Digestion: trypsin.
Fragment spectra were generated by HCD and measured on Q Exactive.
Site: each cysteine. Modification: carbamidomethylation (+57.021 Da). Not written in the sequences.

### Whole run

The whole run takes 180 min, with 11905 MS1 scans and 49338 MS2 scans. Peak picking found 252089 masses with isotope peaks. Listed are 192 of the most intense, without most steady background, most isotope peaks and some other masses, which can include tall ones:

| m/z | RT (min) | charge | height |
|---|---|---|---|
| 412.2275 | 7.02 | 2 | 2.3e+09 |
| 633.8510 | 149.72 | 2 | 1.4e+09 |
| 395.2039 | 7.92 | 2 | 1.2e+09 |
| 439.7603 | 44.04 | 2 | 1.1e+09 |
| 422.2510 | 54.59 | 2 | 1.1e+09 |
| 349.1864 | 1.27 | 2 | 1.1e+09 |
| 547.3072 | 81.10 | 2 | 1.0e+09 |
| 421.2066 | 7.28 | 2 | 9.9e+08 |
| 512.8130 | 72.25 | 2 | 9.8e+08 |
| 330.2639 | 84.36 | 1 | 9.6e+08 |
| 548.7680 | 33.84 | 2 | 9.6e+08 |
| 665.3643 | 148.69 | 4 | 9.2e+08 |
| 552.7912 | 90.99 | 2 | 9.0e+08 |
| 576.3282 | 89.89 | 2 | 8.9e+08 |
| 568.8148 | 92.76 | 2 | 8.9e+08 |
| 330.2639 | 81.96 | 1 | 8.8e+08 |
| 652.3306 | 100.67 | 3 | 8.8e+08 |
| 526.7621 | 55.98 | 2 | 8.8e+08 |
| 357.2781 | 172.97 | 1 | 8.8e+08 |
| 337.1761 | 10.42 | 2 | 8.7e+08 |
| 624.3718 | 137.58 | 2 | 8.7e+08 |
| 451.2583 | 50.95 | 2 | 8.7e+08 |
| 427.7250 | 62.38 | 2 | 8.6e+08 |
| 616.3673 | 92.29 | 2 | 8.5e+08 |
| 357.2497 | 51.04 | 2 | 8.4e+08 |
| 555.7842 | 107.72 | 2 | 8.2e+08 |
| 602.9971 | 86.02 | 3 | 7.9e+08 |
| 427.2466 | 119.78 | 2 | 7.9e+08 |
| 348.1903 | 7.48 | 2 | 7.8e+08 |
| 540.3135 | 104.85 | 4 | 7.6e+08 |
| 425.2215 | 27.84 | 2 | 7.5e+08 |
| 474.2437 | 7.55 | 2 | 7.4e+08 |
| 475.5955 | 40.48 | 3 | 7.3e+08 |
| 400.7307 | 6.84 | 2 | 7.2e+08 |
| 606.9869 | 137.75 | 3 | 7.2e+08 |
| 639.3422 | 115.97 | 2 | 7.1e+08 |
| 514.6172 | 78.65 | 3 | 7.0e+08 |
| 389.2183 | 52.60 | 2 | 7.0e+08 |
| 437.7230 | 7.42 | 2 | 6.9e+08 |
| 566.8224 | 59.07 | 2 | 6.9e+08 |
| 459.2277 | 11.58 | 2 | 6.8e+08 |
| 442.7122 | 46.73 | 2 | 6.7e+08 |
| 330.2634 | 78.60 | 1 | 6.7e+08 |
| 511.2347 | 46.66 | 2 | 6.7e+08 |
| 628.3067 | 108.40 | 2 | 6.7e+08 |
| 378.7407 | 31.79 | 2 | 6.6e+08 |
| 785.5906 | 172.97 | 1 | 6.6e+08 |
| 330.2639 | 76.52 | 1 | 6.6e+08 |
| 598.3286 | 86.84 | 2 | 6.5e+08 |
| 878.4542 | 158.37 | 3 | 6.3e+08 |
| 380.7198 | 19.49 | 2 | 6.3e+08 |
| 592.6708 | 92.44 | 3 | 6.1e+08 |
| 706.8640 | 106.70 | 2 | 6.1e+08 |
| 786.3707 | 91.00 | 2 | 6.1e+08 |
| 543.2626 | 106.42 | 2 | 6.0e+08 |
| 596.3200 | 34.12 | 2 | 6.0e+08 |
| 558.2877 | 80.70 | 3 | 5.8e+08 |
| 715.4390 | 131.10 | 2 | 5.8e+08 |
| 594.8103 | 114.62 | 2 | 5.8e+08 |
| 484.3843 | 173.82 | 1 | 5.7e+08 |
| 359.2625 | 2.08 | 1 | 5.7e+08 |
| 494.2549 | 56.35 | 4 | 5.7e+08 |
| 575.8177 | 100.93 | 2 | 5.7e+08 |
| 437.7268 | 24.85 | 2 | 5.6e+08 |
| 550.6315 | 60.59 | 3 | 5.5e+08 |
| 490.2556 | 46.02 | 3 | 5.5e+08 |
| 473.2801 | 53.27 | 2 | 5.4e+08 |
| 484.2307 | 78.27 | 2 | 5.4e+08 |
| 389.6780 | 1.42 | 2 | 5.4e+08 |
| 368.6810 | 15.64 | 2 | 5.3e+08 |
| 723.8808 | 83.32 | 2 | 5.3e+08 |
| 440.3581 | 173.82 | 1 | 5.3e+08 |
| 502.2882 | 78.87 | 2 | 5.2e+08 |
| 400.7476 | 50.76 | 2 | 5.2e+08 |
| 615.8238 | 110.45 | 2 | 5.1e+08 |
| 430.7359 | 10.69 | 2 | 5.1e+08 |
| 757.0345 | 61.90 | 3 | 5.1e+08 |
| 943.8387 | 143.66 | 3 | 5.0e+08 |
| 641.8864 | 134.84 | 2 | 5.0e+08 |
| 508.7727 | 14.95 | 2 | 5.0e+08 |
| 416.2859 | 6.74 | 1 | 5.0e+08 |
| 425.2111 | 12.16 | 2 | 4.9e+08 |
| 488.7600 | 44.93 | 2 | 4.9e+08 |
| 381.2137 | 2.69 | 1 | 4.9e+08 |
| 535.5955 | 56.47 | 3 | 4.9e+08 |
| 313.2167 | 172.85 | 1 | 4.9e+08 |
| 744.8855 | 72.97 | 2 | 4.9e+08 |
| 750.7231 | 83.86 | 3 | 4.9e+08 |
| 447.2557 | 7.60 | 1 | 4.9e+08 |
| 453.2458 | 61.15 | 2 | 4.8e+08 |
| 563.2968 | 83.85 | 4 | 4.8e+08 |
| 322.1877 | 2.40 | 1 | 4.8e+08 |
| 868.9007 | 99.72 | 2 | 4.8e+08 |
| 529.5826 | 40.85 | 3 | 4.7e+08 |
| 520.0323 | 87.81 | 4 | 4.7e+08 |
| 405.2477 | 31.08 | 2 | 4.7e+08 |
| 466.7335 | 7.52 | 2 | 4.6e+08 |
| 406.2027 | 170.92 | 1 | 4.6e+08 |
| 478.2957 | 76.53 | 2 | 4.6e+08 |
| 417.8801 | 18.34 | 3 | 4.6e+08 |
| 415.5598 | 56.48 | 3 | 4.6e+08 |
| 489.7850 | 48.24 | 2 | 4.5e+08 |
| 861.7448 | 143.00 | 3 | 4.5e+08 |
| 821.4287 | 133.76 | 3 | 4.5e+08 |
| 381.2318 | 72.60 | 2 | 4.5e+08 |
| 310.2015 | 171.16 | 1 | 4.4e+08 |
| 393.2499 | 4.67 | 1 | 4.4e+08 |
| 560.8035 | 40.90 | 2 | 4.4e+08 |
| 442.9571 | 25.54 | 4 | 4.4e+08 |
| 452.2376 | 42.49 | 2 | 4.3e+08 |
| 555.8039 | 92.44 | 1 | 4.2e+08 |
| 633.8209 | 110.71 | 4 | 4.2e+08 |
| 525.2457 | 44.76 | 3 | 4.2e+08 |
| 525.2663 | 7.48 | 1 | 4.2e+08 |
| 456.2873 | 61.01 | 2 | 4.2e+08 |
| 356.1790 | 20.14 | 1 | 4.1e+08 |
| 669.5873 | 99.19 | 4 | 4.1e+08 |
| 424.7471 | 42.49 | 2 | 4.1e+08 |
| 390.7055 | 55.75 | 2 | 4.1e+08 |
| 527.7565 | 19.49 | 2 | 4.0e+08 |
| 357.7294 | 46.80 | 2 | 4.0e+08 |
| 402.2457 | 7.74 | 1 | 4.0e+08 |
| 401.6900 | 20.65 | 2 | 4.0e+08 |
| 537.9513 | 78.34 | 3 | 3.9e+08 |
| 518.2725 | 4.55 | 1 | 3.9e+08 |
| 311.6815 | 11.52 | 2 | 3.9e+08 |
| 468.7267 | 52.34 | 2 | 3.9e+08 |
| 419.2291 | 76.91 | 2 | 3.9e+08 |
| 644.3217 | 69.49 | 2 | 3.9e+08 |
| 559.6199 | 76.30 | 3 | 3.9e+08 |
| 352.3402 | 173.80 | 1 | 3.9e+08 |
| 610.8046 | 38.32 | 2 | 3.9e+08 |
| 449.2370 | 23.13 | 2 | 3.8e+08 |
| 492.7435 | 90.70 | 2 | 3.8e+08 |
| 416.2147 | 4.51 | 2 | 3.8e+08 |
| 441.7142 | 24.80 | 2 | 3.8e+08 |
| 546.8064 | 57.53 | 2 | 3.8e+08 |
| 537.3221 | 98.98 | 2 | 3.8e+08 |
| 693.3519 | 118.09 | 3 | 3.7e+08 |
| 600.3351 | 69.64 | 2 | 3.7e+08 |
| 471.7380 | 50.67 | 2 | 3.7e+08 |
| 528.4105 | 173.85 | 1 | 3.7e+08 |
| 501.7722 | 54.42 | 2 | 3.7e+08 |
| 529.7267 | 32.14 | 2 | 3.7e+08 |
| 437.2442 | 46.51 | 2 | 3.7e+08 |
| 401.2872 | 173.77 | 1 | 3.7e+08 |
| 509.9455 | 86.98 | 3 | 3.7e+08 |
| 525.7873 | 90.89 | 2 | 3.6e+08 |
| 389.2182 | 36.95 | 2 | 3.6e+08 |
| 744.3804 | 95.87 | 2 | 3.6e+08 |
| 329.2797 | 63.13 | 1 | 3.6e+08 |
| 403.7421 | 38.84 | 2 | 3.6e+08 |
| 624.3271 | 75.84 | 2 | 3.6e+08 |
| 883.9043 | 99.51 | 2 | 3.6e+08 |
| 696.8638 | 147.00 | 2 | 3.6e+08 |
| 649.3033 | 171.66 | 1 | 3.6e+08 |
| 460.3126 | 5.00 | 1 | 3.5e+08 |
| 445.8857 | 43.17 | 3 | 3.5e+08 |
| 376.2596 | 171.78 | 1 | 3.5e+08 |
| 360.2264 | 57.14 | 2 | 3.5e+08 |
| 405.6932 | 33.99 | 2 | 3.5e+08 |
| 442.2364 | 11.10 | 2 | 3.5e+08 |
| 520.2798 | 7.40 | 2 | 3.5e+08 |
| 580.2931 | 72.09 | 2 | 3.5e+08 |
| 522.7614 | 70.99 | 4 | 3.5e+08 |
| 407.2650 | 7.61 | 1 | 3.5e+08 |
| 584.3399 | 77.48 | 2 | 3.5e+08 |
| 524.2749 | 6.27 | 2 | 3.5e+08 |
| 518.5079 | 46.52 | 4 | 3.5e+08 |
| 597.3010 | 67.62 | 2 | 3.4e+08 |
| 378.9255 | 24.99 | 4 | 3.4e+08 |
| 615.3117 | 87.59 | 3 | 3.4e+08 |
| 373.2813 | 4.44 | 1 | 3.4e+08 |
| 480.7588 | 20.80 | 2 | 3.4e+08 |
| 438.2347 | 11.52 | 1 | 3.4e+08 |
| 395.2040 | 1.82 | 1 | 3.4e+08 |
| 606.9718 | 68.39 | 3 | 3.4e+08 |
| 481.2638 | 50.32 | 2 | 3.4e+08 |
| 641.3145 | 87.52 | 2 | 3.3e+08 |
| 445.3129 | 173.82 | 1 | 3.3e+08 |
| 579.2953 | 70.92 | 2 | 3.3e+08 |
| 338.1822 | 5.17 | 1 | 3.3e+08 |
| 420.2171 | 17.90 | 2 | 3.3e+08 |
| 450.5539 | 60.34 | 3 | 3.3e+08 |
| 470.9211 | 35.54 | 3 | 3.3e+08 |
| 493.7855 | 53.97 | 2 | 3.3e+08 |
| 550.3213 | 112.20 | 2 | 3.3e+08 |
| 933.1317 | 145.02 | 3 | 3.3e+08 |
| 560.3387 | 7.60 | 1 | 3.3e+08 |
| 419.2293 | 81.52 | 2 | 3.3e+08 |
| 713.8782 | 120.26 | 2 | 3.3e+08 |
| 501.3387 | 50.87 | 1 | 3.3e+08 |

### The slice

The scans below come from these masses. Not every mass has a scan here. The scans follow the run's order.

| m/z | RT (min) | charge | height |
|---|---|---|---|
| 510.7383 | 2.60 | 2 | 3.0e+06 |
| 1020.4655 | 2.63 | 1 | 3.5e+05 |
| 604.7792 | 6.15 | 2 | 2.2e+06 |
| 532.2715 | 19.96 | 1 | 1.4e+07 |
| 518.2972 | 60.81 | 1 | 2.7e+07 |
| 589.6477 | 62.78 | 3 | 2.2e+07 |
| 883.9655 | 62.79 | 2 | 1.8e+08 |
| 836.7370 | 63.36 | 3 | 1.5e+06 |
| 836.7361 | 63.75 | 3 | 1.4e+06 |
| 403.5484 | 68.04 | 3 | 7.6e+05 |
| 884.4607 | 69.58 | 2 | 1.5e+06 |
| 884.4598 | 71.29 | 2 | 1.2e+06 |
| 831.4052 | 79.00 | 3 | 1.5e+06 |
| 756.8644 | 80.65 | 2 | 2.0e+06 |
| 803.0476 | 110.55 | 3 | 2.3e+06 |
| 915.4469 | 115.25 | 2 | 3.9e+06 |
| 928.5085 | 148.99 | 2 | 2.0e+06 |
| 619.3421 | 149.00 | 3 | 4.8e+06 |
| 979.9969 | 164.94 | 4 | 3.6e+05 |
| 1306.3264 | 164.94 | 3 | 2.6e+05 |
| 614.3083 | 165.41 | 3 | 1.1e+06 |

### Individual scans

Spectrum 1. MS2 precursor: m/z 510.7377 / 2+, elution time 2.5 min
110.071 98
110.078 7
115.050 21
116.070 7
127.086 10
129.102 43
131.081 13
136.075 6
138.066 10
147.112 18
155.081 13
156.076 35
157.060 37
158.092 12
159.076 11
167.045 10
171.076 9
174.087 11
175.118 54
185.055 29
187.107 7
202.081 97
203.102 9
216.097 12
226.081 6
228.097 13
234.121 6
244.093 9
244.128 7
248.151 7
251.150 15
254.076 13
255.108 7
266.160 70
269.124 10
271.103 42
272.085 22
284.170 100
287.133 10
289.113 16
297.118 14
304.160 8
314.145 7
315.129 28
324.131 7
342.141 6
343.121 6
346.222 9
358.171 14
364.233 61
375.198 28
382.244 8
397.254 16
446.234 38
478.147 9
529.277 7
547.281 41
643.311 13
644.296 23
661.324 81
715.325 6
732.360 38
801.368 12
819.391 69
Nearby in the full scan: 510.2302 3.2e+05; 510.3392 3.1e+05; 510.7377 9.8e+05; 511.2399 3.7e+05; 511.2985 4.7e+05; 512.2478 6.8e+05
Hits:
#1 SNSANTAAER: 99%
Ion assignments:
110.071 98 n/a
110.078 7 n/a
115.050 21 n/a
116.070 7 n/a
127.086 10 n/a
129.102 43 n/a
131.081 13 int. SA-CO
136.075 6 n/a
138.066 10 n/a
147.112 18 n/a
155.081 13 n/a
156.076 35 n/a
157.060 37 n/a
158.092 12 y1-NH3+
159.076 11 int. SA
167.045 10 n/a
171.076 9 n/a
174.087 11 a2+
175.118 54 y1+
185.055 29 b2-NH3+
187.107 7 n/a
202.081 97 b2+
203.102 9 n/a
216.097 12 int. NT
226.081 6 n/a
228.097 13 n/a
234.121 6 n/a
244.093 9 n/a
244.128 7 int. TAA
248.151 7 n/a
251.150 15 n/a
254.076 13 n/a
255.108 7 n/a
266.160 70 n/a
269.124 10 n/a
271.103 42 b3-H2O+
272.085 22 b3-NH3+
284.170 100 n/a
287.133 10 y2-NH3+
289.113 16 b3+
297.118 14 n/a
304.160 8 y2+
314.145 7 n/a
315.129 28 n/a
324.131 7 n/a
342.141 6 b4-H2O+
343.121 6 b4-NH3+
346.222 9 n/a
358.171 14 y3-NH3+
364.233 61 n/a
375.198 28 y3+
382.244 8 n/a
397.254 16 n/a
446.234 38 y4+
478.147 9 n/a
529.277 7 n/a
547.281 41 y5+
643.311 13 y6-H2O+
644.296 23 y6-NH3+
661.324 81 y6+
715.325 6 n/a
732.360 38 y7+
801.368 12 n/a
819.391 69 y8+

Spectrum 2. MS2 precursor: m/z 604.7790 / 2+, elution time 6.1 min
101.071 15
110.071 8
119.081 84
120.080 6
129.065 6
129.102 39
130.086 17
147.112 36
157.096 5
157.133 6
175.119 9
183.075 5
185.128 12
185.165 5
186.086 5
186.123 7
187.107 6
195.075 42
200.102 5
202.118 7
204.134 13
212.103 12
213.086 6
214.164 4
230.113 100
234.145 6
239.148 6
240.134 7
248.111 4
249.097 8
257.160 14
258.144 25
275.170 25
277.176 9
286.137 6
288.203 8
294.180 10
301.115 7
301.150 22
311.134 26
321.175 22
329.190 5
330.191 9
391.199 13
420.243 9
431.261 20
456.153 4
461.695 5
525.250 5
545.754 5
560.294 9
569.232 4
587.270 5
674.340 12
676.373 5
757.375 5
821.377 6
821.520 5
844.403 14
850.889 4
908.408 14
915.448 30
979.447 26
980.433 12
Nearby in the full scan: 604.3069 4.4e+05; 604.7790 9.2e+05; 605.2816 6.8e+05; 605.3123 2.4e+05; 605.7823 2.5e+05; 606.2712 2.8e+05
Hits:
#1 TQASM[Oxidation]NEGVQK: 99%
Ion assignments:
101.071 15 immonium Q
110.071 8 n/a
119.081 84 n/a
120.080 6 n/a
129.065 6 n/a
129.102 39 y1-H2O+
130.086 17 y1-NH3+
147.112 36 y1+
157.096 5 n/a
157.133 6 n/a
175.119 9 n/a
183.075 5 n/a
185.128 12 n/a
185.165 5 n/a
186.086 5 n/a
186.123 7 n/a
187.107 6 n/a
195.075 42 n/a
200.102 5 n/a
202.118 7 a2+
204.134 13 n/a
212.103 12 b2-H2O+
213.086 6 b2-NH3+
214.164 4 n/a
230.113 100 b2+
234.145 6 n/a
239.148 6 n/a
240.134 7 n/a
248.111 4 n/a
249.097 8 n/a
257.160 14 y2-H2O+
258.144 25 y2-NH3+
275.170 25 y2+
277.176 9 n/a
286.137 6 int. EGV
288.203 8 n/a
294.180 10 n/a
301.115 7 int. NEG
301.150 22 b3+
311.134 26 n/a
321.175 22 n/a
329.190 5 n/a
330.191 9 n/a
391.199 13 n/a
420.243 9 n/a
431.261 20 y4+
456.153 4 n/a
461.695 5 n/a
525.250 5 n/a
545.754 5 n/a
560.294 9 n/a
569.232 4 n/a
587.270 5 n/a
674.340 12 y6+
676.373 5 n/a
757.375 5 y7-CH4SO+
821.377 6 y7+
821.520 5 n/a
844.403 14 n/a
850.889 4 n/a
908.408 14 y8+
915.448 30 y9-CH4SO+
979.447 26 y9+
980.433 12 n/a

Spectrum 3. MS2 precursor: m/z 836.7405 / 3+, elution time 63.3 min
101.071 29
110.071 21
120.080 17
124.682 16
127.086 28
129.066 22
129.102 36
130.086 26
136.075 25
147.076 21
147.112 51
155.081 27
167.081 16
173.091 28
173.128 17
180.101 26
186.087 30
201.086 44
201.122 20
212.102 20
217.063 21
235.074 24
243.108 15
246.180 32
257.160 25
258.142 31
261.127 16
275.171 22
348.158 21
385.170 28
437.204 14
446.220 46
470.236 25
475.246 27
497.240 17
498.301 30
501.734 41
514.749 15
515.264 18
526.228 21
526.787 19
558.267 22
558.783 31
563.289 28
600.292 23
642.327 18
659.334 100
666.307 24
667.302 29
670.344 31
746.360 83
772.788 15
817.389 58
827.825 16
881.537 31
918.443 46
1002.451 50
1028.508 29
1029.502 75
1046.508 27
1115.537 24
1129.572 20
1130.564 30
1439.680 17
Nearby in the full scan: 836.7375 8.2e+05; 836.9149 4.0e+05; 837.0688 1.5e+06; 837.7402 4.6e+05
Hits:
#1 IRVEGDM[Oxidation]GQLM[Oxidation]SIQTASPSAEQK: 99%
Ion assignments:
101.071 29 immonium Q
110.071 21 n/a
120.080 17 n/a
124.682 16 n/a
127.086 28 b2-NH3++
129.066 22 n/a
129.102 36 y1-H2O+
130.086 26 y1-NH3+
136.075 25 n/a
147.076 21 n/a
147.112 51 y1+
155.081 27 int. TA-H2O
167.081 16 n/a
173.091 28 int. TA
173.128 17 int. SI-CO
180.101 26 n/a
186.087 30 int. GQ
201.086 44 int. AE
201.122 20 int. SI
212.102 20 n/a
217.063 21 int. M[Oxidation]S-H2O
235.074 24 int. M[Oxidation]S
243.108 15 n/a
246.180 32 n/a
257.160 25 y2-H2O+
258.142 31 y2-NH3+
261.127 16 int. LM[Oxidation]
275.171 22 y2+
348.158 21 int. LM[Oxidation]S
385.170 28 int. PSAE
437.204 14 n/a
446.220 46 n/a
470.236 25 n/a
475.246 27 y4+
497.240 17 n/a
498.301 30 b4+
501.734 41 b9++
514.749 15 y10-H2O++
515.264 18 n/a
526.228 21 n/a
526.787 19 n/a
558.267 22 b10++
558.783 31 n/a
563.289 28 n/a
600.292 23 n/a
642.327 18 n/a
659.334 100 y6+
666.307 24 b12-H2O++
667.302 29 n/a
670.344 31 b6+
746.360 83 y7+
772.788 15 n/a
817.389 58 b7+
827.825 16 n/a
881.537 31 n/a
918.443 46 y9+
1002.451 50 b9+
1028.508 29 y10-H2O+
1029.502 75 y10-NH3+
1046.508 27 y10+
1115.537 24 b10+
1129.572 20 n/a
1130.564 30 n/a
1439.680 17 n/a

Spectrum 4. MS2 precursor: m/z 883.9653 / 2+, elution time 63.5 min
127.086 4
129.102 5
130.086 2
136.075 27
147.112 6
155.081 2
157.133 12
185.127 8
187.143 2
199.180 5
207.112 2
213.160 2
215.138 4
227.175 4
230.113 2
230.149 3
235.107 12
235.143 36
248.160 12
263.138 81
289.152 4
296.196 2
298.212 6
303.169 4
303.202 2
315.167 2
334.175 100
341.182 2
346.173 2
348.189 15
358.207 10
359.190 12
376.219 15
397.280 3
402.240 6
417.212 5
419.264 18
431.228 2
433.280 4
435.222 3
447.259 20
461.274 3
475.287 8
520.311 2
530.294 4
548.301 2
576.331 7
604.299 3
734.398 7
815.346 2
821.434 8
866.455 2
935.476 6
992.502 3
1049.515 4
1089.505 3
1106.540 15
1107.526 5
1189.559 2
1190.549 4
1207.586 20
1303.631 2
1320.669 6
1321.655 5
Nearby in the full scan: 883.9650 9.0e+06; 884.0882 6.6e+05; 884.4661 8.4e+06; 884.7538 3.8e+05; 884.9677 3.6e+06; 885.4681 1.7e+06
Hits:
#1 VYAIITGNNSGTTVQTK: 99%
Ion assignments:
127.086 4 n/a
129.102 5 y1-H2O+
130.086 2 y1-NH3+
136.075 27 immonium Y
147.112 6 y1+
155.081 2 n/a
157.133 12 int. AI-CO
185.127 8 int. AI
187.143 2 int. IT-CO
199.180 5 int. II-CO
207.112 2 int. YA-CO
213.160 2 n/a
215.138 4 int. IT
227.175 4 int. II
230.113 2 int. QT
230.149 3 y2-H2O+
235.107 12 int. YA
235.143 36 a2+
248.160 12 y2+
263.138 81 b2+
289.152 4 n/a
296.196 2 n/a
298.212 6 int. AII
303.169 4 n/a
303.202 2 n/a
315.167 2 n/a
334.175 100 b3+
341.182 2 n/a
346.173 2 n/a
348.189 15 int. YAI
358.207 10 y3-H2O+
359.190 12 y3-NH3+
376.219 15 y3+
397.280 3 n/a
402.240 6 n/a
417.212 5 n/a
419.264 18 a4+
431.228 2 n/a
433.280 4 n/a
435.222 3 n/a
447.259 20 b4+
461.274 3 int. YAII
475.287 8 y4+
520.311 2 n/a
530.294 4 n/a
548.301 2 n/a
576.331 7 y5+
604.299 3 y12++
734.398 7 y7+
815.346 2 n/a
821.434 8 y8+
866.455 2 n/a
935.476 6 y9+
992.502 3 n/a
1049.515 4 y10+
1089.505 3 y11-NH3+
1106.540 15 y11+
1107.526 5 n/a
1189.559 2 n/a
1190.549 4 y12-NH3+
1207.586 20 y12+
1303.631 2 y13-NH3+
1320.669 6 y13+
1321.655 5 n/a

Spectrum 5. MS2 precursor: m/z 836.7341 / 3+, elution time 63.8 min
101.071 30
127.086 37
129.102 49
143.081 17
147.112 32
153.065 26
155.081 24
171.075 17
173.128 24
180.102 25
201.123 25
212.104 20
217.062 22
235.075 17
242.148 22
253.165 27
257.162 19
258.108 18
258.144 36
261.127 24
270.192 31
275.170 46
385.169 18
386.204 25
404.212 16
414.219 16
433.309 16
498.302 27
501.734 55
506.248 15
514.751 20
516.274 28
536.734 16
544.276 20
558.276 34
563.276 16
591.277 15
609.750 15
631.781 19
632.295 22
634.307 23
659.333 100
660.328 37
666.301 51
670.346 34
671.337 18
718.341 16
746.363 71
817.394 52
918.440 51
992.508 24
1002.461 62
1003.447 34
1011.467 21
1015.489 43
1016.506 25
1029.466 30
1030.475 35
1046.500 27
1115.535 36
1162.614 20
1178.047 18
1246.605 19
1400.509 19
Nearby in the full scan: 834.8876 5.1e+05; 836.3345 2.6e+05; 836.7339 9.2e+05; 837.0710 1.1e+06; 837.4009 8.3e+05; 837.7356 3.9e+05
Same precursor as scan 3. The peaks in common include that scan's b10+, b10++, y1+, y2+, y6+, y7+, y9+ and y10+.
Hits:
#1 IRVEGDM[Oxidation]GQLM[Oxidation]SIQTASPSAEQK: 99%
Ion assignments:
101.071 30 immonium Q
127.086 37 b2-NH3++
129.102 49 y1-H2O+
143.081 17 n/a
147.112 32 y1+
153.065 26 n/a
155.081 24 n/a
171.075 17 n/a
173.128 24 int. SI-CO
180.102 25 n/a
201.123 25 int. SI
212.104 20 n/a
217.062 22 int. M[Oxidation]S-H2O
235.075 17 int. M[Oxidation]S
242.148 22 int. QL
253.165 27 b2-NH3+
257.162 19 y2-H2O+
258.108 18 int. EQ
258.144 36 y2-NH3+
261.127 24 int. LM[Oxidation]
270.192 31 b2+
275.170 46 y2+
385.169 18 int. PSAE
386.204 25 y3-H2O+
404.212 16 y3+
414.219 16 n/a
433.309 16 n/a
498.302 27 b4+
501.734 55 b9++
506.248 15 n/a
514.751 20 y10-H2O++
516.274 28 n/a
536.734 16 n/a
544.276 20 y5-H2O+
558.276 34 b10++
563.276 16 n/a
591.277 15 n/a
609.750 15 n/a
631.781 19 n/a
632.295 22 n/a
634.307 23 n/a
659.333 100 y6+
660.328 37 n/a
666.301 51 b12-H2O++
670.346 34 b6+
671.337 18 n/a
718.341 16 n/a
746.363 71 y7+
817.394 52 b7+
918.440 51 y9+
992.508 24 n/a
1002.461 62 b9+
1003.447 34 n/a
1011.467 21 n/a
1015.489 43 n/a
1016.506 25 n/a
1029.466 30 y10-NH3+
1030.475 35 y10-NH3+ M+1
1046.500 27 y10+
1115.535 36 b10+
1162.614 20 n/a
1178.047 18 n/a
1246.605 19 y12+
1400.509 19 n/a

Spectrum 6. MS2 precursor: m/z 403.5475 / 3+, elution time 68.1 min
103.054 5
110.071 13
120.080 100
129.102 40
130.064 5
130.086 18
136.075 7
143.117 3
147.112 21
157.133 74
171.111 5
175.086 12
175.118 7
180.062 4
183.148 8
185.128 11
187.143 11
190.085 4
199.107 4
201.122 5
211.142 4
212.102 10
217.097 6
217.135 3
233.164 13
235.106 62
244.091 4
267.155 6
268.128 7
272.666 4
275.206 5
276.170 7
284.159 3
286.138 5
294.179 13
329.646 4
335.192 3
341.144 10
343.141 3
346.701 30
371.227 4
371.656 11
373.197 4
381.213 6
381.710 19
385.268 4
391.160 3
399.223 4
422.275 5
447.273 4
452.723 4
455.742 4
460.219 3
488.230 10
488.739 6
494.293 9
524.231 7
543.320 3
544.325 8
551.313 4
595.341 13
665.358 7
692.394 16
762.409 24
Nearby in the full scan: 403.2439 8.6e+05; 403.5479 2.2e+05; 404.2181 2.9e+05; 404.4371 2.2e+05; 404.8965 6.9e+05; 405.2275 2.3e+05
Hits:
#1 AIDFPNEFKK: 99%
Ion assignments:
103.054 5 n/a
110.071 13 n/a
120.080 100 immonium F
129.102 40 y1-H2O+
130.064 5 n/a
130.086 18 y1-NH3+
136.075 7 n/a
143.117 3 n/a
147.112 21 y1+
157.133 74 a2+
171.111 5 n/a
175.086 12 n/a
175.118 7 n/a
180.062 4 n/a
183.148 8 n/a
185.128 11 b2+
187.143 11 n/a
190.085 4 n/a
199.107 4 n/a
201.122 5 n/a
211.142 4 n/a
212.102 10 int. PN
217.097 6 n/a
217.135 3 n/a
233.164 13 n/a
235.106 62 n/a
244.091 4 int. NE
267.155 6 y4-H2O++
268.128 7 n/a
272.666 4 n/a
275.206 5 y2+
276.170 7 int. FK
284.159 3 n/a
286.138 5 n/a
294.179 13 n/a
329.646 4 n/a
335.192 3 n/a
341.144 10 int. PNE
343.141 3 n/a
346.701 30 n/a
371.227 4 n/a
371.656 11 n/a
373.197 4 y6-NH3++
381.213 6 n/a
381.710 19 y6++
385.268 4 n/a
391.160 3 int. NEF
399.223 4 n/a
422.275 5 y3+
447.273 4 n/a
452.723 4 n/a
455.742 4 n/a
460.219 3 n/a
488.230 10 n/a
488.739 6 n/a
494.293 9 n/a
524.231 7 n/a
543.320 3 n/a
544.325 8 n/a
551.313 4 y4+
595.341 13 n/a
665.358 7 y5+
692.394 16 n/a
762.409 24 y6+

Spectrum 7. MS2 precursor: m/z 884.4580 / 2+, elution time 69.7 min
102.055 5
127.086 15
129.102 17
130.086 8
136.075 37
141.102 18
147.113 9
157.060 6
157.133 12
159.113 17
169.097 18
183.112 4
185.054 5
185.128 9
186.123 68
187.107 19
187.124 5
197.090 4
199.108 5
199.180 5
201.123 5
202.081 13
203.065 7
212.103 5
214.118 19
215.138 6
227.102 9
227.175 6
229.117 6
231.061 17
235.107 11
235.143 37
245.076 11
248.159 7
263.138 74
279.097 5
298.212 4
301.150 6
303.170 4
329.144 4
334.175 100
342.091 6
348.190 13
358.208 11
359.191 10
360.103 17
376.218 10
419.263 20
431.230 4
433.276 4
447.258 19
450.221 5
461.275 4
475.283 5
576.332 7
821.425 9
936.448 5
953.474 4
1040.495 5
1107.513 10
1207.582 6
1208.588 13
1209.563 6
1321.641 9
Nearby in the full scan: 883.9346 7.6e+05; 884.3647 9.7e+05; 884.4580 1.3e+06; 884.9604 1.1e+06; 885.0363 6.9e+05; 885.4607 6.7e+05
Against scan 4, this peptide measures about 0.99 Da heavier. The peaks in common include that scan's b3+, b4+, y1+, y2+, y3+, y4+, y5+ and y8+. Shifted by that mass: scan 4's y9+ to 936.448, y11+ to 1107.513, y12+ to 1208.588, y13+ to 1321.641.
Hits:
#1 VYAIITGNN[Deamidated]SGTTVQTK: 85%
#2 VYAIITGN[Deamidated]NSGTTVQTK: 10%
Too few site-determining ions to place the modification firmly.
Ion assignments, taking the likeliest candidate:
102.055 5 n/a
127.086 15 n/a
129.102 17 y1-H2O+
130.086 8 y1-NH3+
136.075 37 immonium Y
141.102 18 n/a
147.113 9 y1+
157.060 6 n/a
157.133 12 int. AI-CO
159.113 17 n/a
169.097 18 n/a
183.112 4 int. TV-H2O
185.054 5 int. N[Deamidated]S-H2O
185.128 9 int. AI
186.123 68 n/a
187.107 19 n/a
187.124 5 n/a
197.090 4 n/a
199.108 5 n/a
199.180 5 int. II-CO
201.123 5 int. TV
202.081 13 n/a
203.065 7 int. N[Deamidated]S
212.103 5 n/a
214.118 19 n/a
215.138 6 int. IT
227.102 9 n/a
227.175 6 int. II
229.117 6 n/a
231.061 17 n/a
235.107 11 int. YA
235.143 37 a2+
245.076 11 n/a
248.159 7 y2+
263.138 74 b2+
279.097 5 n/a
298.212 4 int. AII
301.150 6 n/a
303.170 4 n/a
329.144 4 n/a
334.175 100 b3+
342.091 6 n/a
348.190 13 int. YAI
358.208 11 y3-H2O+
359.191 10 y3-NH3+
360.103 17 n/a
376.218 10 y3+
419.263 20 a4+
431.230 4 n/a
433.276 4 n/a
447.258 19 b4+
450.221 5 n/a
461.275 4 int. YAII
475.283 5 y4+
576.332 7 y5+
821.425 9 y8+
936.448 5 y9+
953.474 4 n/a
1040.495 5 n/a
1107.513 10 y11+
1207.582 6 n/a
1208.588 13 y12+
1209.563 6 n/a
1321.641 9 y13+

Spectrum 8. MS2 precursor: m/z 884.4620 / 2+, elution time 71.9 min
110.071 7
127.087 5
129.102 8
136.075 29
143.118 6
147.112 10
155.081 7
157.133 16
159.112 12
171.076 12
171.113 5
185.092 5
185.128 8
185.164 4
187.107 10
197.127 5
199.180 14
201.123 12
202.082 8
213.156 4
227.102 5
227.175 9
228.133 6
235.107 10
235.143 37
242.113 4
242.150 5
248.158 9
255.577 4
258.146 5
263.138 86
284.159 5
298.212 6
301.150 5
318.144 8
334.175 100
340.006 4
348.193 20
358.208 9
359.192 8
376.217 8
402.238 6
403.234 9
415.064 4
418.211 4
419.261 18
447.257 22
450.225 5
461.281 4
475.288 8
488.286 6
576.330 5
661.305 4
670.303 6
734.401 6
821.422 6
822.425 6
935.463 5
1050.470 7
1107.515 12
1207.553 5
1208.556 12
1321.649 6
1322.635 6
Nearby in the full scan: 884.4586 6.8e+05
The same precursor as scan 7, but 2 min later. A modification may sit on another residue here, which would move the fragments between the two sites. Recurring here: scan 7's y1+, y2+, y3+, y4+, y5+, y8+, y11+ and y13+.
Hits:
#1 VYAIITGN[Deamidated]NSGTTVQTK: 85%
#2 VYAIITGNN[Deamidated]SGTTVQTK: 15%
Too few site-determining ions to place the modification firmly.
Ion assignments, taking the likeliest candidate:
110.071 7 n/a
127.087 5 n/a
129.102 8 y1-H2O+
136.075 29 immonium Y
143.118 6 n/a
147.112 10 y1+
155.081 7 n/a
157.133 16 int. AI-CO
159.112 12 n/a
171.076 12 n/a
171.113 5 n/a
185.092 5 n/a
185.128 8 int. AI
185.164 4 n/a
187.107 10 n/a
197.127 5 n/a
199.180 14 int. II-CO
201.123 12 int. TV
202.082 8 int. NS
213.156 4 n/a
227.102 5 n/a
227.175 9 int. II
228.133 6 int. VQ
235.107 10 int. YA
235.143 37 a2+
242.113 4 n/a
242.150 5 n/a
248.158 9 y2+
255.577 4 n/a
258.146 5 n/a
263.138 86 b2+
284.159 5 n/a
298.212 6 int. AII
301.150 5 n/a
318.144 8 n/a
334.175 100 b3+
340.006 4 n/a
348.193 20 n/a
358.208 9 y3-H2O+
359.192 8 y3-NH3+
376.217 8 y3+
402.238 6 n/a
403.234 9 n/a
415.064 4 n/a
418.211 4 n/a
419.261 18 a4+
447.257 22 b4+
450.225 5 n/a
461.281 4 n/a
475.288 8 y4+
488.286 6 n/a
576.330 5 y5+
661.305 4 n/a
670.303 6 n/a
734.401 6 y7+
821.422 6 y8+
822.425 6 n/a
935.463 5 y9+
1050.470 7 n/a
1107.515 12 y11+
1207.553 5 n/a
1208.556 12 y12+
1321.649 6 y13+
1322.635 6 n/a

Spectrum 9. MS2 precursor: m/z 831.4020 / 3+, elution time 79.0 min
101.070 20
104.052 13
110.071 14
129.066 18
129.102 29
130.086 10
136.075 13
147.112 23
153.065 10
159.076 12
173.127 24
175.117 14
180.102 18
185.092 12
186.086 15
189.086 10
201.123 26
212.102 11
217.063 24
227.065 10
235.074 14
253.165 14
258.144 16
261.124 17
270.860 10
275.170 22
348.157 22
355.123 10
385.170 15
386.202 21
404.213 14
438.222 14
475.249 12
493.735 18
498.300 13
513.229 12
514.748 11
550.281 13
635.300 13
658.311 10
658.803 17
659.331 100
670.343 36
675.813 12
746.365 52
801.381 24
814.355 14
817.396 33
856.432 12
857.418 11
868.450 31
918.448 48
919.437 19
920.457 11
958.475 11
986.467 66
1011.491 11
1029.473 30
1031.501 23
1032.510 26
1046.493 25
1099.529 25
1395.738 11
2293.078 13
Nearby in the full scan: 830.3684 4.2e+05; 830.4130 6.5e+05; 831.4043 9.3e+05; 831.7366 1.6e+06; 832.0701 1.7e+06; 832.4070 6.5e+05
Compared with scan 5, the neutral mass is about 16.00 Da lighter. Recurring here: scan 5's b6+, y1+, y2+, y3+, y6+, y7+, y9+ and y10+. Shifted by that mass, divided by the ion's charge: that scan's b7+ to 801.381, b9+ to 986.467, b9++ to 493.735, b10++ to 550.281.
Hits:
#1 IRVEGDMGQLM[Oxidation]SIQTASPSAEQK: 99%
Ion assignments:
101.070 20 immonium Q
104.052 13 immonium M
110.071 14 n/a
129.066 18 n/a
129.102 29 y1-H2O+
130.086 10 y1-NH3+
136.075 13 n/a
147.112 23 y1+
153.065 10 n/a
159.076 12 int. AS
173.127 24 int. SI-CO
175.117 14 n/a
180.102 18 n/a
185.092 12 int. SP
186.086 15 int. GQ
189.086 10 n/a
201.123 26 int. SI
212.102 11 n/a
217.063 24 int. M[Oxidation]S-H2O
227.065 10 n/a
235.074 14 int. M[Oxidation]S
253.165 14 b2-NH3+
258.144 16 y2-NH3+
261.124 17 int. LM[Oxidation]
270.860 10 n/a
275.170 22 y2+
348.157 22 int. LM[Oxidation]S
355.123 10 n/a
385.170 15 int. PSAE
386.202 21 y3-H2O+
404.213 14 y3+
438.222 14 n/a
475.249 12 y4+
493.735 18 b9++
498.300 13 b4+
513.229 12 int. PSAEQ
514.748 11 y10-H2O++
550.281 13 b10++
635.300 13 n/a
658.311 10 b12-H2O++
658.803 17 b12-NH3++
659.331 100 y6+
670.343 36 b6+
675.813 12 n/a
746.365 52 y7+
801.381 24 b7+
814.355 14 n/a
817.396 33 y8+
856.432 12 n/a
857.418 11 n/a
868.450 31 n/a
918.448 48 y9+
919.437 19 n/a
920.457 11 n/a
958.475 11 a9+
986.467 66 b9+
1011.491 11 n/a
1029.473 30 y10-NH3+
1031.501 23 n/a
1032.510 26 n/a
1046.493 25 y10+
1099.529 25 n/a
1395.738 11 n/a
2293.078 13 n/a

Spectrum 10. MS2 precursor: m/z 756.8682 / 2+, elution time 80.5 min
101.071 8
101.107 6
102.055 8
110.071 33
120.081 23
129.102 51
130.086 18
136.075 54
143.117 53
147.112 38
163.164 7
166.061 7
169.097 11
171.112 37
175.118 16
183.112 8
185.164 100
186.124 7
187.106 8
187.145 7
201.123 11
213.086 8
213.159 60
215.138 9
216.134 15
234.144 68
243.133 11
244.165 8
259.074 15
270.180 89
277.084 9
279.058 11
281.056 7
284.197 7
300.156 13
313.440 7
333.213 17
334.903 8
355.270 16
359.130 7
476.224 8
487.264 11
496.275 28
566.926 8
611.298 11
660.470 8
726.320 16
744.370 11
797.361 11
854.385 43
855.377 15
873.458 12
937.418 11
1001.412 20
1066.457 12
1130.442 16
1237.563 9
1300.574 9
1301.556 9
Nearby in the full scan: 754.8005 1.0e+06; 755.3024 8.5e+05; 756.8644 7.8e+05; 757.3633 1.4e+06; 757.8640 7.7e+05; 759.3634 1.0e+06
Hits:
#1 VLGLEM[Oxidation]GADDYVSK: 99%
Ion assignments:
101.071 8 n/a
101.107 6 immonium K
102.055 8 immonium E
110.071 33 n/a
120.081 23 n/a
129.102 51 y1-H2O+
130.086 18 y1-NH3+
136.075 54 immonium Y
143.117 53 int. LG-CO
147.112 38 y1+
163.164 7 n/a
166.061 7 n/a
169.097 11 int. VS-H2O
171.112 37 int. LG
175.118 16 n/a
183.112 8 n/a
185.164 100 a2+
186.124 7 n/a
187.106 8 int. VS
187.145 7 n/a
201.123 11 n/a
213.086 8 n/a
213.159 60 b2+
215.138 9 int. LE-CO
216.134 15 y2-H2O+
234.144 68 y2+
243.133 11 int. LE
244.165 8 n/a
259.074 15 int. EM[Oxidation]-H2O
270.180 89 b3+
277.084 9 int. EM[Oxidation]
279.058 11 n/a
281.056 7 n/a
284.197 7 int. LGL
300.156 13 int. GLE
313.440 7 n/a
333.213 17 y3+
334.903 8 n/a
355.270 16 n/a
359.130 7 n/a
476.224 8 n/a
487.264 11 n/a
496.275 28 y4+
566.926 8 n/a
611.298 11 y5+
660.470 8 n/a
726.320 16 y6+
744.370 11 n/a
797.361 11 y7+
854.385 43 y8+
855.377 15 n/a
873.458 12 n/a
937.418 11 y9-CH4SO+
1001.412 20 y9+
1066.457 12 n/a
1130.442 16 n/a
1237.563 9 n/a
1300.574 9 y12+
1301.556 9 n/a

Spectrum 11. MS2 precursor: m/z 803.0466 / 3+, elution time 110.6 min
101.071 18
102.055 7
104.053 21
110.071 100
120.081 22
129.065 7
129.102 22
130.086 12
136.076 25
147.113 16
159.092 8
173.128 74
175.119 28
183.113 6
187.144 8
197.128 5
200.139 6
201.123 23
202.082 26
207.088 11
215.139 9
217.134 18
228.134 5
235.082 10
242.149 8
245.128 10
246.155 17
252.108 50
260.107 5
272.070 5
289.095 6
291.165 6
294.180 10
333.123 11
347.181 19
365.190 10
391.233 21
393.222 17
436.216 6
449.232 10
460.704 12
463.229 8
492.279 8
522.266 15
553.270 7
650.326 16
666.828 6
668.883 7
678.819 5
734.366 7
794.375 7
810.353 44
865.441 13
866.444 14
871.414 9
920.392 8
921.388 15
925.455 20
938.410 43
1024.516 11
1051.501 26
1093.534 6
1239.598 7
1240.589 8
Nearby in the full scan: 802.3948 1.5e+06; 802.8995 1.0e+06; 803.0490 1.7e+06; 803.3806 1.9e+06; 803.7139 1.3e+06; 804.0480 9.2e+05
Hits:
#1 GAMLTHSNLVSNMLQCQEFAR: 99%
Ion assignments:
101.071 18 a2+
102.055 7 immonium E
104.053 21 immonium M
110.071 100 immonium H
120.081 22 immonium F
129.065 7 b2+
129.102 22 n/a
130.086 12 n/a
136.076 25 n/a
147.113 16 n/a
159.092 8 n/a
173.128 74 n/a
175.119 28 y1+
183.113 6 n/a
187.144 8 int. LT-CO
197.128 5 int. LT-H2O
200.139 6 int. NL-CO
201.123 23 n/a
202.082 26 int. SN
207.088 11 n/a
215.139 9 int. LT
217.134 18 int. ML-CO
228.134 5 int. NL
235.082 10 n/a
242.149 8 int. LQ
245.128 10 int. ML
246.155 17 y2+
252.108 50 n/a
260.107 5 b3+
272.070 5 n/a
289.095 6 int. QC
291.165 6 n/a
294.180 10 n/a
333.123 11 int. SNM
347.181 19 n/a
365.190 10 n/a
391.233 21 n/a
393.222 17 y3+
436.216 6 n/a
449.232 10 n/a
460.704 12 y7-H2O++
463.229 8 b9++
492.279 8 n/a
522.266 15 y4+
553.270 7 n/a
650.326 16 y5+
666.828 6 n/a
668.883 7 n/a
678.819 5 b13++
734.366 7 n/a
794.375 7 n/a
810.353 44 y6+
865.441 13 n/a
866.444 14 n/a
871.414 9 n/a
920.392 8 y7-H2O+
921.388 15 y7-NH3+
925.455 20 b9+
938.410 43 y7+
1024.516 11 b10+
1051.501 26 y8+
1093.534 6 b11-H2O+
1239.598 7 n/a
1240.589 8 n/a

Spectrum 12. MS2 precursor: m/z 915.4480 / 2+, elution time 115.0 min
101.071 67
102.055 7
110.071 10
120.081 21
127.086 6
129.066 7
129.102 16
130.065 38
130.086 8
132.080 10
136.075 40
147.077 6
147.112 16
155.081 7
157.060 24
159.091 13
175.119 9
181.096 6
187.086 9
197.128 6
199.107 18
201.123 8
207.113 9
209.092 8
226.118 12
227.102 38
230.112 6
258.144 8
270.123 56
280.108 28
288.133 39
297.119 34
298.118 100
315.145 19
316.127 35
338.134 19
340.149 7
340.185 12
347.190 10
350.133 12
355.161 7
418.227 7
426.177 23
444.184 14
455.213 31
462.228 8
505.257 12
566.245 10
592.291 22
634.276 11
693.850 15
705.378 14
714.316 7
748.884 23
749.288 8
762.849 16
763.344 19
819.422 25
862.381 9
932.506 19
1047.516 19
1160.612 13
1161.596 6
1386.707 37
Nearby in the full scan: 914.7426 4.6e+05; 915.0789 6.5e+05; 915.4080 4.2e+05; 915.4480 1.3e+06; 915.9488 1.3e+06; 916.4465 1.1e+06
Hits:
#1 EWQPELDINLSSAAEK: 99%
Ion assignments:
101.071 67 immonium Q
102.055 7 a1+
110.071 10 n/a
120.081 21 n/a
127.086 6 n/a
129.066 7 n/a
129.102 16 y1-H2O+
130.065 38 n/a
130.086 8 y1-NH3+
132.080 10 n/a
136.075 40 n/a
147.077 6 n/a
147.112 16 y1+
155.081 7 n/a
157.060 24 n/a
159.091 13 immonium W
175.119 9 n/a
181.096 6 n/a
187.086 9 n/a
197.128 6 n/a
199.107 18 int. PE-CO
201.123 8 int. LS
207.113 9 n/a
209.092 8 int. PE-H2O
226.118 12 int. QP
227.102 38 int. PE
230.112 6 int. SAA
258.144 8 y2-H2O+
270.123 56 n/a
280.108 28 n/a
288.133 39 a2+
297.119 34 n/a
298.118 100 b2-H2O+
315.145 19 int. WQ
316.127 35 b2+
338.134 19 n/a
340.149 7 n/a
340.185 12 int. PEL
347.190 10 y3+
350.133 12 n/a
355.161 7 int. QPE
418.227 7 y4+
426.177 23 b3-H2O+
444.184 14 b3+
455.213 31 int. PELD
462.228 8 n/a
505.257 12 y5+
566.245 10 n/a
592.291 22 y6+
634.276 11 n/a
693.850 15 y13++
705.378 14 y7+
714.316 7 n/a
748.884 23 y14-H2O++
749.288 8 n/a
762.849 16 n/a
763.344 19 n/a
819.422 25 y8+
862.381 9 n/a
932.506 19 y9+
1047.516 19 y10+
1160.612 13 y11+
1161.596 6 n/a
1386.707 37 y13+

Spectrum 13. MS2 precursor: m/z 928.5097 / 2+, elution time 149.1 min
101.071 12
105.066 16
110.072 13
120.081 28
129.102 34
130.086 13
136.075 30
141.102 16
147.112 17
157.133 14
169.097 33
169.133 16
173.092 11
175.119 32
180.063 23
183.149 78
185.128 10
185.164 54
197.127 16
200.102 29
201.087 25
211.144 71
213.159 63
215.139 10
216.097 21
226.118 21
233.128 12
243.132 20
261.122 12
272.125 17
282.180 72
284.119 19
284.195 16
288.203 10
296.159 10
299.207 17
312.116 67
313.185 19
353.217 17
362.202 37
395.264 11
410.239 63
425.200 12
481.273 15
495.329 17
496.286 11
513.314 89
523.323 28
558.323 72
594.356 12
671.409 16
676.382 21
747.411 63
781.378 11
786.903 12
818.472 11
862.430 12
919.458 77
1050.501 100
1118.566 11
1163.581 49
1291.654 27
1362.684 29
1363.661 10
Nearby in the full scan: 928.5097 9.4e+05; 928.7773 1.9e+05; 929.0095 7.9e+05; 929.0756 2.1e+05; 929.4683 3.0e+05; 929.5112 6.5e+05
Hits:
#1 LVAPLAQIMGDAYPQLR: 99%
Ion assignments:
101.071 12 immonium Q
105.066 16 n/a
110.072 13 n/a
120.081 28 n/a
129.102 34 n/a
130.086 13 n/a
136.075 30 immonium Y
141.102 16 n/a
147.112 17 n/a
157.133 14 n/a
169.097 33 n/a
169.133 16 n/a
173.092 11 n/a
175.119 32 y1+
180.063 23 n/a
183.149 78 n/a
185.128 10 n/a
185.164 54 a2+
197.127 16 n/a
200.102 29 n/a
201.087 25 n/a
211.144 71 n/a
213.159 63 b2+
215.139 10 n/a
216.097 21 n/a
226.118 21 n/a
233.128 12 n/a
243.132 20 n/a
261.122 12 n/a
272.125 17 n/a
282.180 72 int. APL
284.119 19 n/a
284.195 16 b3+
288.203 10 y2+
296.159 10 n/a
299.207 17 n/a
312.116 67 n/a
313.185 19 int. LAQ
353.217 17 int. APLA
362.202 37 n/a
395.264 11 n/a
410.239 63 int. PLAQ
425.200 12 n/a
481.273 15 n/a
495.329 17 n/a
496.286 11 y4-NH3+
513.314 89 y4+
523.323 28 int. PLAQI
558.323 72 n/a
594.356 12 n/a
671.409 16 n/a
676.382 21 y5+
747.411 63 y6+
781.378 11 n/a
786.903 12 y14++
818.472 11 n/a
862.430 12 y7+
919.458 77 y8+
1050.501 100 y9+
1118.566 11 n/a
1163.581 49 y10+
1291.654 27 y11+
1362.684 29 y12+
1363.661 10 n/a

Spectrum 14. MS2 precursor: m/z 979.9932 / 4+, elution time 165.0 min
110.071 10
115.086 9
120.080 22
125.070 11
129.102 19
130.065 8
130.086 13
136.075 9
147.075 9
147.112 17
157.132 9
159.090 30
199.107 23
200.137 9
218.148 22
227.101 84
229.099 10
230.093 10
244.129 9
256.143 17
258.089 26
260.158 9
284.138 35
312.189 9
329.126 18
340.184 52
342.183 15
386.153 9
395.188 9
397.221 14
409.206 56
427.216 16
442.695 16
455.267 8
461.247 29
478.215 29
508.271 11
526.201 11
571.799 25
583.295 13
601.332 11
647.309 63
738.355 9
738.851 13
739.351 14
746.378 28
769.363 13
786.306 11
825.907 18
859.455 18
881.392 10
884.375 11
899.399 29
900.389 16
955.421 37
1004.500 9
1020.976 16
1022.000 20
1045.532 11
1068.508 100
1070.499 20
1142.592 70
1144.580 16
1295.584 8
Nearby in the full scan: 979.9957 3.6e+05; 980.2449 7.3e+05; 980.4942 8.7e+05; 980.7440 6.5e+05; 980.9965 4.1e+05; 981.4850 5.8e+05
Hits:
#1 IAESHAQM[Oxidation]ALPELSVGLLPCAGGTQNLPWLVGEGWAK: 90%
Ion assignments:
110.071 10 immonium H
115.086 9 n/a
120.080 22 n/a
125.070 11 n/a
129.102 19 y1-H2O+
130.065 8 n/a
130.086 13 y1-NH3+
136.075 9 n/a
147.075 9 n/a
147.112 17 y1+
157.132 9 a2+
159.090 30 immonium W
199.107 23 int. PE-CO
200.137 9 y2-H2O+
218.148 22 y2+
227.101 84 int. PE
229.099 10 n/a
230.093 10 int. PC-CO
244.129 9 int. SVG
256.143 17 int. PW-CO
258.089 26 int. PC
260.158 9 n/a
284.138 35 int. PW
312.189 9 n/a
329.126 18 int. PCA
340.184 52 int. LPE
342.183 15 n/a
386.153 9 n/a
395.188 9 n/a
397.221 14 int. LPW
409.206 56 n/a
427.216 16 int. PELS
442.695 16 b8++
455.267 8 n/a
461.247 29 y4+
478.215 29 b9++
508.271 11 n/a
526.201 11 n/a
571.799 25 y10++
583.295 13 n/a
601.332 11 n/a
647.309 63 y6+
738.355 9 n/a
738.851 13 b14-H2O++
739.351 14 b14-NH3++
746.378 28 y7+
769.363 13 n/a
786.306 11 n/a
825.907 18 b16++
859.455 18 y8+
881.392 10 n/a
884.375 11 n/a
899.399 29 n/a
900.389 16 n/a
955.421 37 b9+
1004.500 9 n/a
1020.976 16 n/a
1022.000 20 n/a
1045.532 11 y9+
1068.508 100 b10+
1070.499 20 n/a
1142.592 70 y10+
1144.580 16 n/a
1295.584 8 n/a

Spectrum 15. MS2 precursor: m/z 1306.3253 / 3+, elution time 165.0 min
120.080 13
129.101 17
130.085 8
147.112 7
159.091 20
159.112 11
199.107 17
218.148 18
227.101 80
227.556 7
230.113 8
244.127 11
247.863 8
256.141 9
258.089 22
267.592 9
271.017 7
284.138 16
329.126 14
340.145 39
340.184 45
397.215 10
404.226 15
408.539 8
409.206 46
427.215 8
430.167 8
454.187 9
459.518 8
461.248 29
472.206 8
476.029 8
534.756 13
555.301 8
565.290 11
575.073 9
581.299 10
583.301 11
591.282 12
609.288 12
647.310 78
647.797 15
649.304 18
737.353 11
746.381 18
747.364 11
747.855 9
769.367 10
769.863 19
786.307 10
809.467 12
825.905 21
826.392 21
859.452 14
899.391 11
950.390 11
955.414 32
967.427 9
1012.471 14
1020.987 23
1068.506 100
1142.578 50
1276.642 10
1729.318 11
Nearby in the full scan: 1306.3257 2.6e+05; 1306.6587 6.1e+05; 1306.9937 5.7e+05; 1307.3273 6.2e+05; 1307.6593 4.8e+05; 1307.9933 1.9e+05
Same neutral mass as scan 14, in a different charge state and at about the same time. Recurring here: that scan's b16++, y1+, y2+, y4+, y6+, y7+, y8+ and y10+.
Hits:
#1 IAESHAQM[Oxidation]ALPELSVGLLPCAGGTQNLPWLVGEGWAK: 90%
Ion assignments:
120.080 13 n/a
129.101 17 y1-H2O+
130.085 8 y1-NH3+
147.112 7 y1+
159.091 20 immonium W
159.112 11 n/a
199.107 17 int. PE-CO
218.148 18 y2+
227.101 80 int. PE
227.556 7 n/a
230.113 8 int. TQ
244.127 11 int. SVG
247.863 8 n/a
256.141 9 int. PW-CO
258.089 22 int. PC
267.592 9 n/a
271.017 7 n/a
284.138 16 int. PW
329.126 14 int. PCA
340.145 39 n/a
340.184 45 int. LPE
397.215 10 n/a
404.226 15 y3+
408.539 8 n/a
409.206 46 n/a
427.215 8 int. PELS
430.167 8 int. GEGW
454.187 9 n/a
459.518 8 n/a
461.248 29 y4+
472.206 8 n/a
476.029 8 n/a
534.756 13 b10++
555.301 8 n/a
565.290 11 n/a
575.073 9 n/a
581.299 10 a6+
583.301 11 int. PELSVG
591.282 12 b6-H2O+
609.288 12 b6+
647.310 78 y6+
647.797 15 b12++
649.304 18 n/a
737.353 11 b7+
746.381 18 y7+
747.364 11 n/a
747.855 9 b14++
769.367 10 n/a
769.863 19 n/a
786.307 10 n/a
809.467 12 n/a
825.905 21 b16++
826.392 21 n/a
859.452 14 y8+
899.391 11 n/a
950.390 11 n/a
955.414 32 b9+
967.427 9 n/a
1012.471 14 y19-NH3++
1020.987 23 y19++
1068.506 100 b10+
1142.578 50 y10+
1276.642 10 n/a
1729.318 11 n/a

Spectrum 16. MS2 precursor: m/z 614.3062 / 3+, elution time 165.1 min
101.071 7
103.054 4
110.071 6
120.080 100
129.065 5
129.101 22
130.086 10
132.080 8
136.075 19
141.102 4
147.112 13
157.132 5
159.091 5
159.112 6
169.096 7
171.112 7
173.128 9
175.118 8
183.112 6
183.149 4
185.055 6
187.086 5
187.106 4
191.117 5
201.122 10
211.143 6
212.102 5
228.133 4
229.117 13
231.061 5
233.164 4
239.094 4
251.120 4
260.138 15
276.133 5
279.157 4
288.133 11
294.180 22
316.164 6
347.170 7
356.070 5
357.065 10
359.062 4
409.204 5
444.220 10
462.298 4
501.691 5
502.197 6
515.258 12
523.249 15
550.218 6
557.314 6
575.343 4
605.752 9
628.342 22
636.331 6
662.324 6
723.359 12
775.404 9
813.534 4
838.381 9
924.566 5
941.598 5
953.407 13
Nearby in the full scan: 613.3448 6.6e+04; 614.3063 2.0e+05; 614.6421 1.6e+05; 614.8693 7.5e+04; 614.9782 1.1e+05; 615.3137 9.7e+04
Hits:
#1 LPAFQAFIDDSINDFK: 99%
Ion assignments:
101.071 7 immonium Q
103.054 4 n/a
110.071 6 n/a
120.080 100 immonium F
129.065 5 n/a
129.101 22 y1-H2O+
130.086 10 y1-NH3+
132.080 8 n/a
136.075 19 n/a
141.102 4 int. PA-CO
147.112 13 y1+
157.132 5 n/a
159.091 5 n/a
159.112 6 n/a
169.096 7 int. PA
171.112 7 n/a
173.128 9 int. SI-CO
175.118 8 n/a
183.112 6 int. SI-H2O
183.149 4 a2+
185.055 6 n/a
187.086 5 n/a
187.106 4 n/a
191.117 5 n/a
201.122 10 int. SI
211.143 6 b2+
212.102 5 n/a
228.133 4 int. IN
229.117 13 int. ID
231.061 5 int. DD
233.164 4 n/a
239.094 4 n/a
251.120 4 n/a
260.138 15 n/a
276.133 5 int. FQ
279.157 4 n/a
288.133 11 n/a
294.180 22 y2+
316.164 6 int. PAF
347.170 7 int. AFQ
356.070 5 n/a
357.065 10 n/a
359.062 4 n/a
409.204 5 y3+
444.220 10 int. PAFQ
462.298 4 n/a
501.691 5 n/a
502.197 6 n/a
515.258 12 int. PAFQA
523.249 15 y4+
550.218 6 n/a
557.314 6 b5+
575.343 4 n/a
605.752 9 n/a
628.342 22 b6+
636.331 6 y5+
662.324 6 int. PAFQAF
723.359 12 y6+
775.404 9 b7+
813.534 4 n/a
838.381 9 y7+
924.566 5 n/a
941.598 5 n/a
953.407 13 y8+

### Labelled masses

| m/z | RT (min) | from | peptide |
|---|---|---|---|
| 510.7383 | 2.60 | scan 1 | SNSANTAAER |
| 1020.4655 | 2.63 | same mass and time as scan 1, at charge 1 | SNSANTAAER |
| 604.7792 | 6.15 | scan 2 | TQASM[Oxidation]NEGVQK |
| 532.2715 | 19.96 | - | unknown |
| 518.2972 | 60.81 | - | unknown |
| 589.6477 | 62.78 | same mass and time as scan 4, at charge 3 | VYAIITGNNSGTTVQTK |
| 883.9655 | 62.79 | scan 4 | VYAIITGNNSGTTVQTK |
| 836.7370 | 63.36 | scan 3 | IRVEGDM[Oxidation]GQLM[Oxidation]SIQTASPSAEQK |
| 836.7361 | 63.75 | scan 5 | IRVEGDM[Oxidation]GQLM[Oxidation]SIQTASPSAEQK |
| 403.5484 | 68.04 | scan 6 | AIDFPNEFKK |
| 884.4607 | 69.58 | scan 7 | VYAIITGNN[Deamidated]SGTTVQTK (site uncertain) |
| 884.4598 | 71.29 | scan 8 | VYAIITGN[Deamidated]NSGTTVQTK (site uncertain) |
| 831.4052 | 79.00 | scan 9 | IRVEGDMGQLM[Oxidation]SIQTASPSAEQK |
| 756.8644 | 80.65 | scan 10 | VLGLEM[Oxidation]GADDYVSK |
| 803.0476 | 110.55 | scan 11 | GAMLTHSNLVSNMLQCQEFAR |
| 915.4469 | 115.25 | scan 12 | EWQPELDINLSSAAEK |
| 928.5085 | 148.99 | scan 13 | LVAPLAQIMGDAYPQLR |
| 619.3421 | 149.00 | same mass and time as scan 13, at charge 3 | LVAPLAQIMGDAYPQLR |
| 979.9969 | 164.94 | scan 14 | IAESHAQM[Oxidation]ALPELSVGLLPCAGGTQNLPWLVGEGWAK |
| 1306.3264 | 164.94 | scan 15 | IAESHAQM[Oxidation]ALPELSVGLLPCAGGTQNLPWLVGEGWAK |
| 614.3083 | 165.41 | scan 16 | LPAFQAFIDDSINDFK |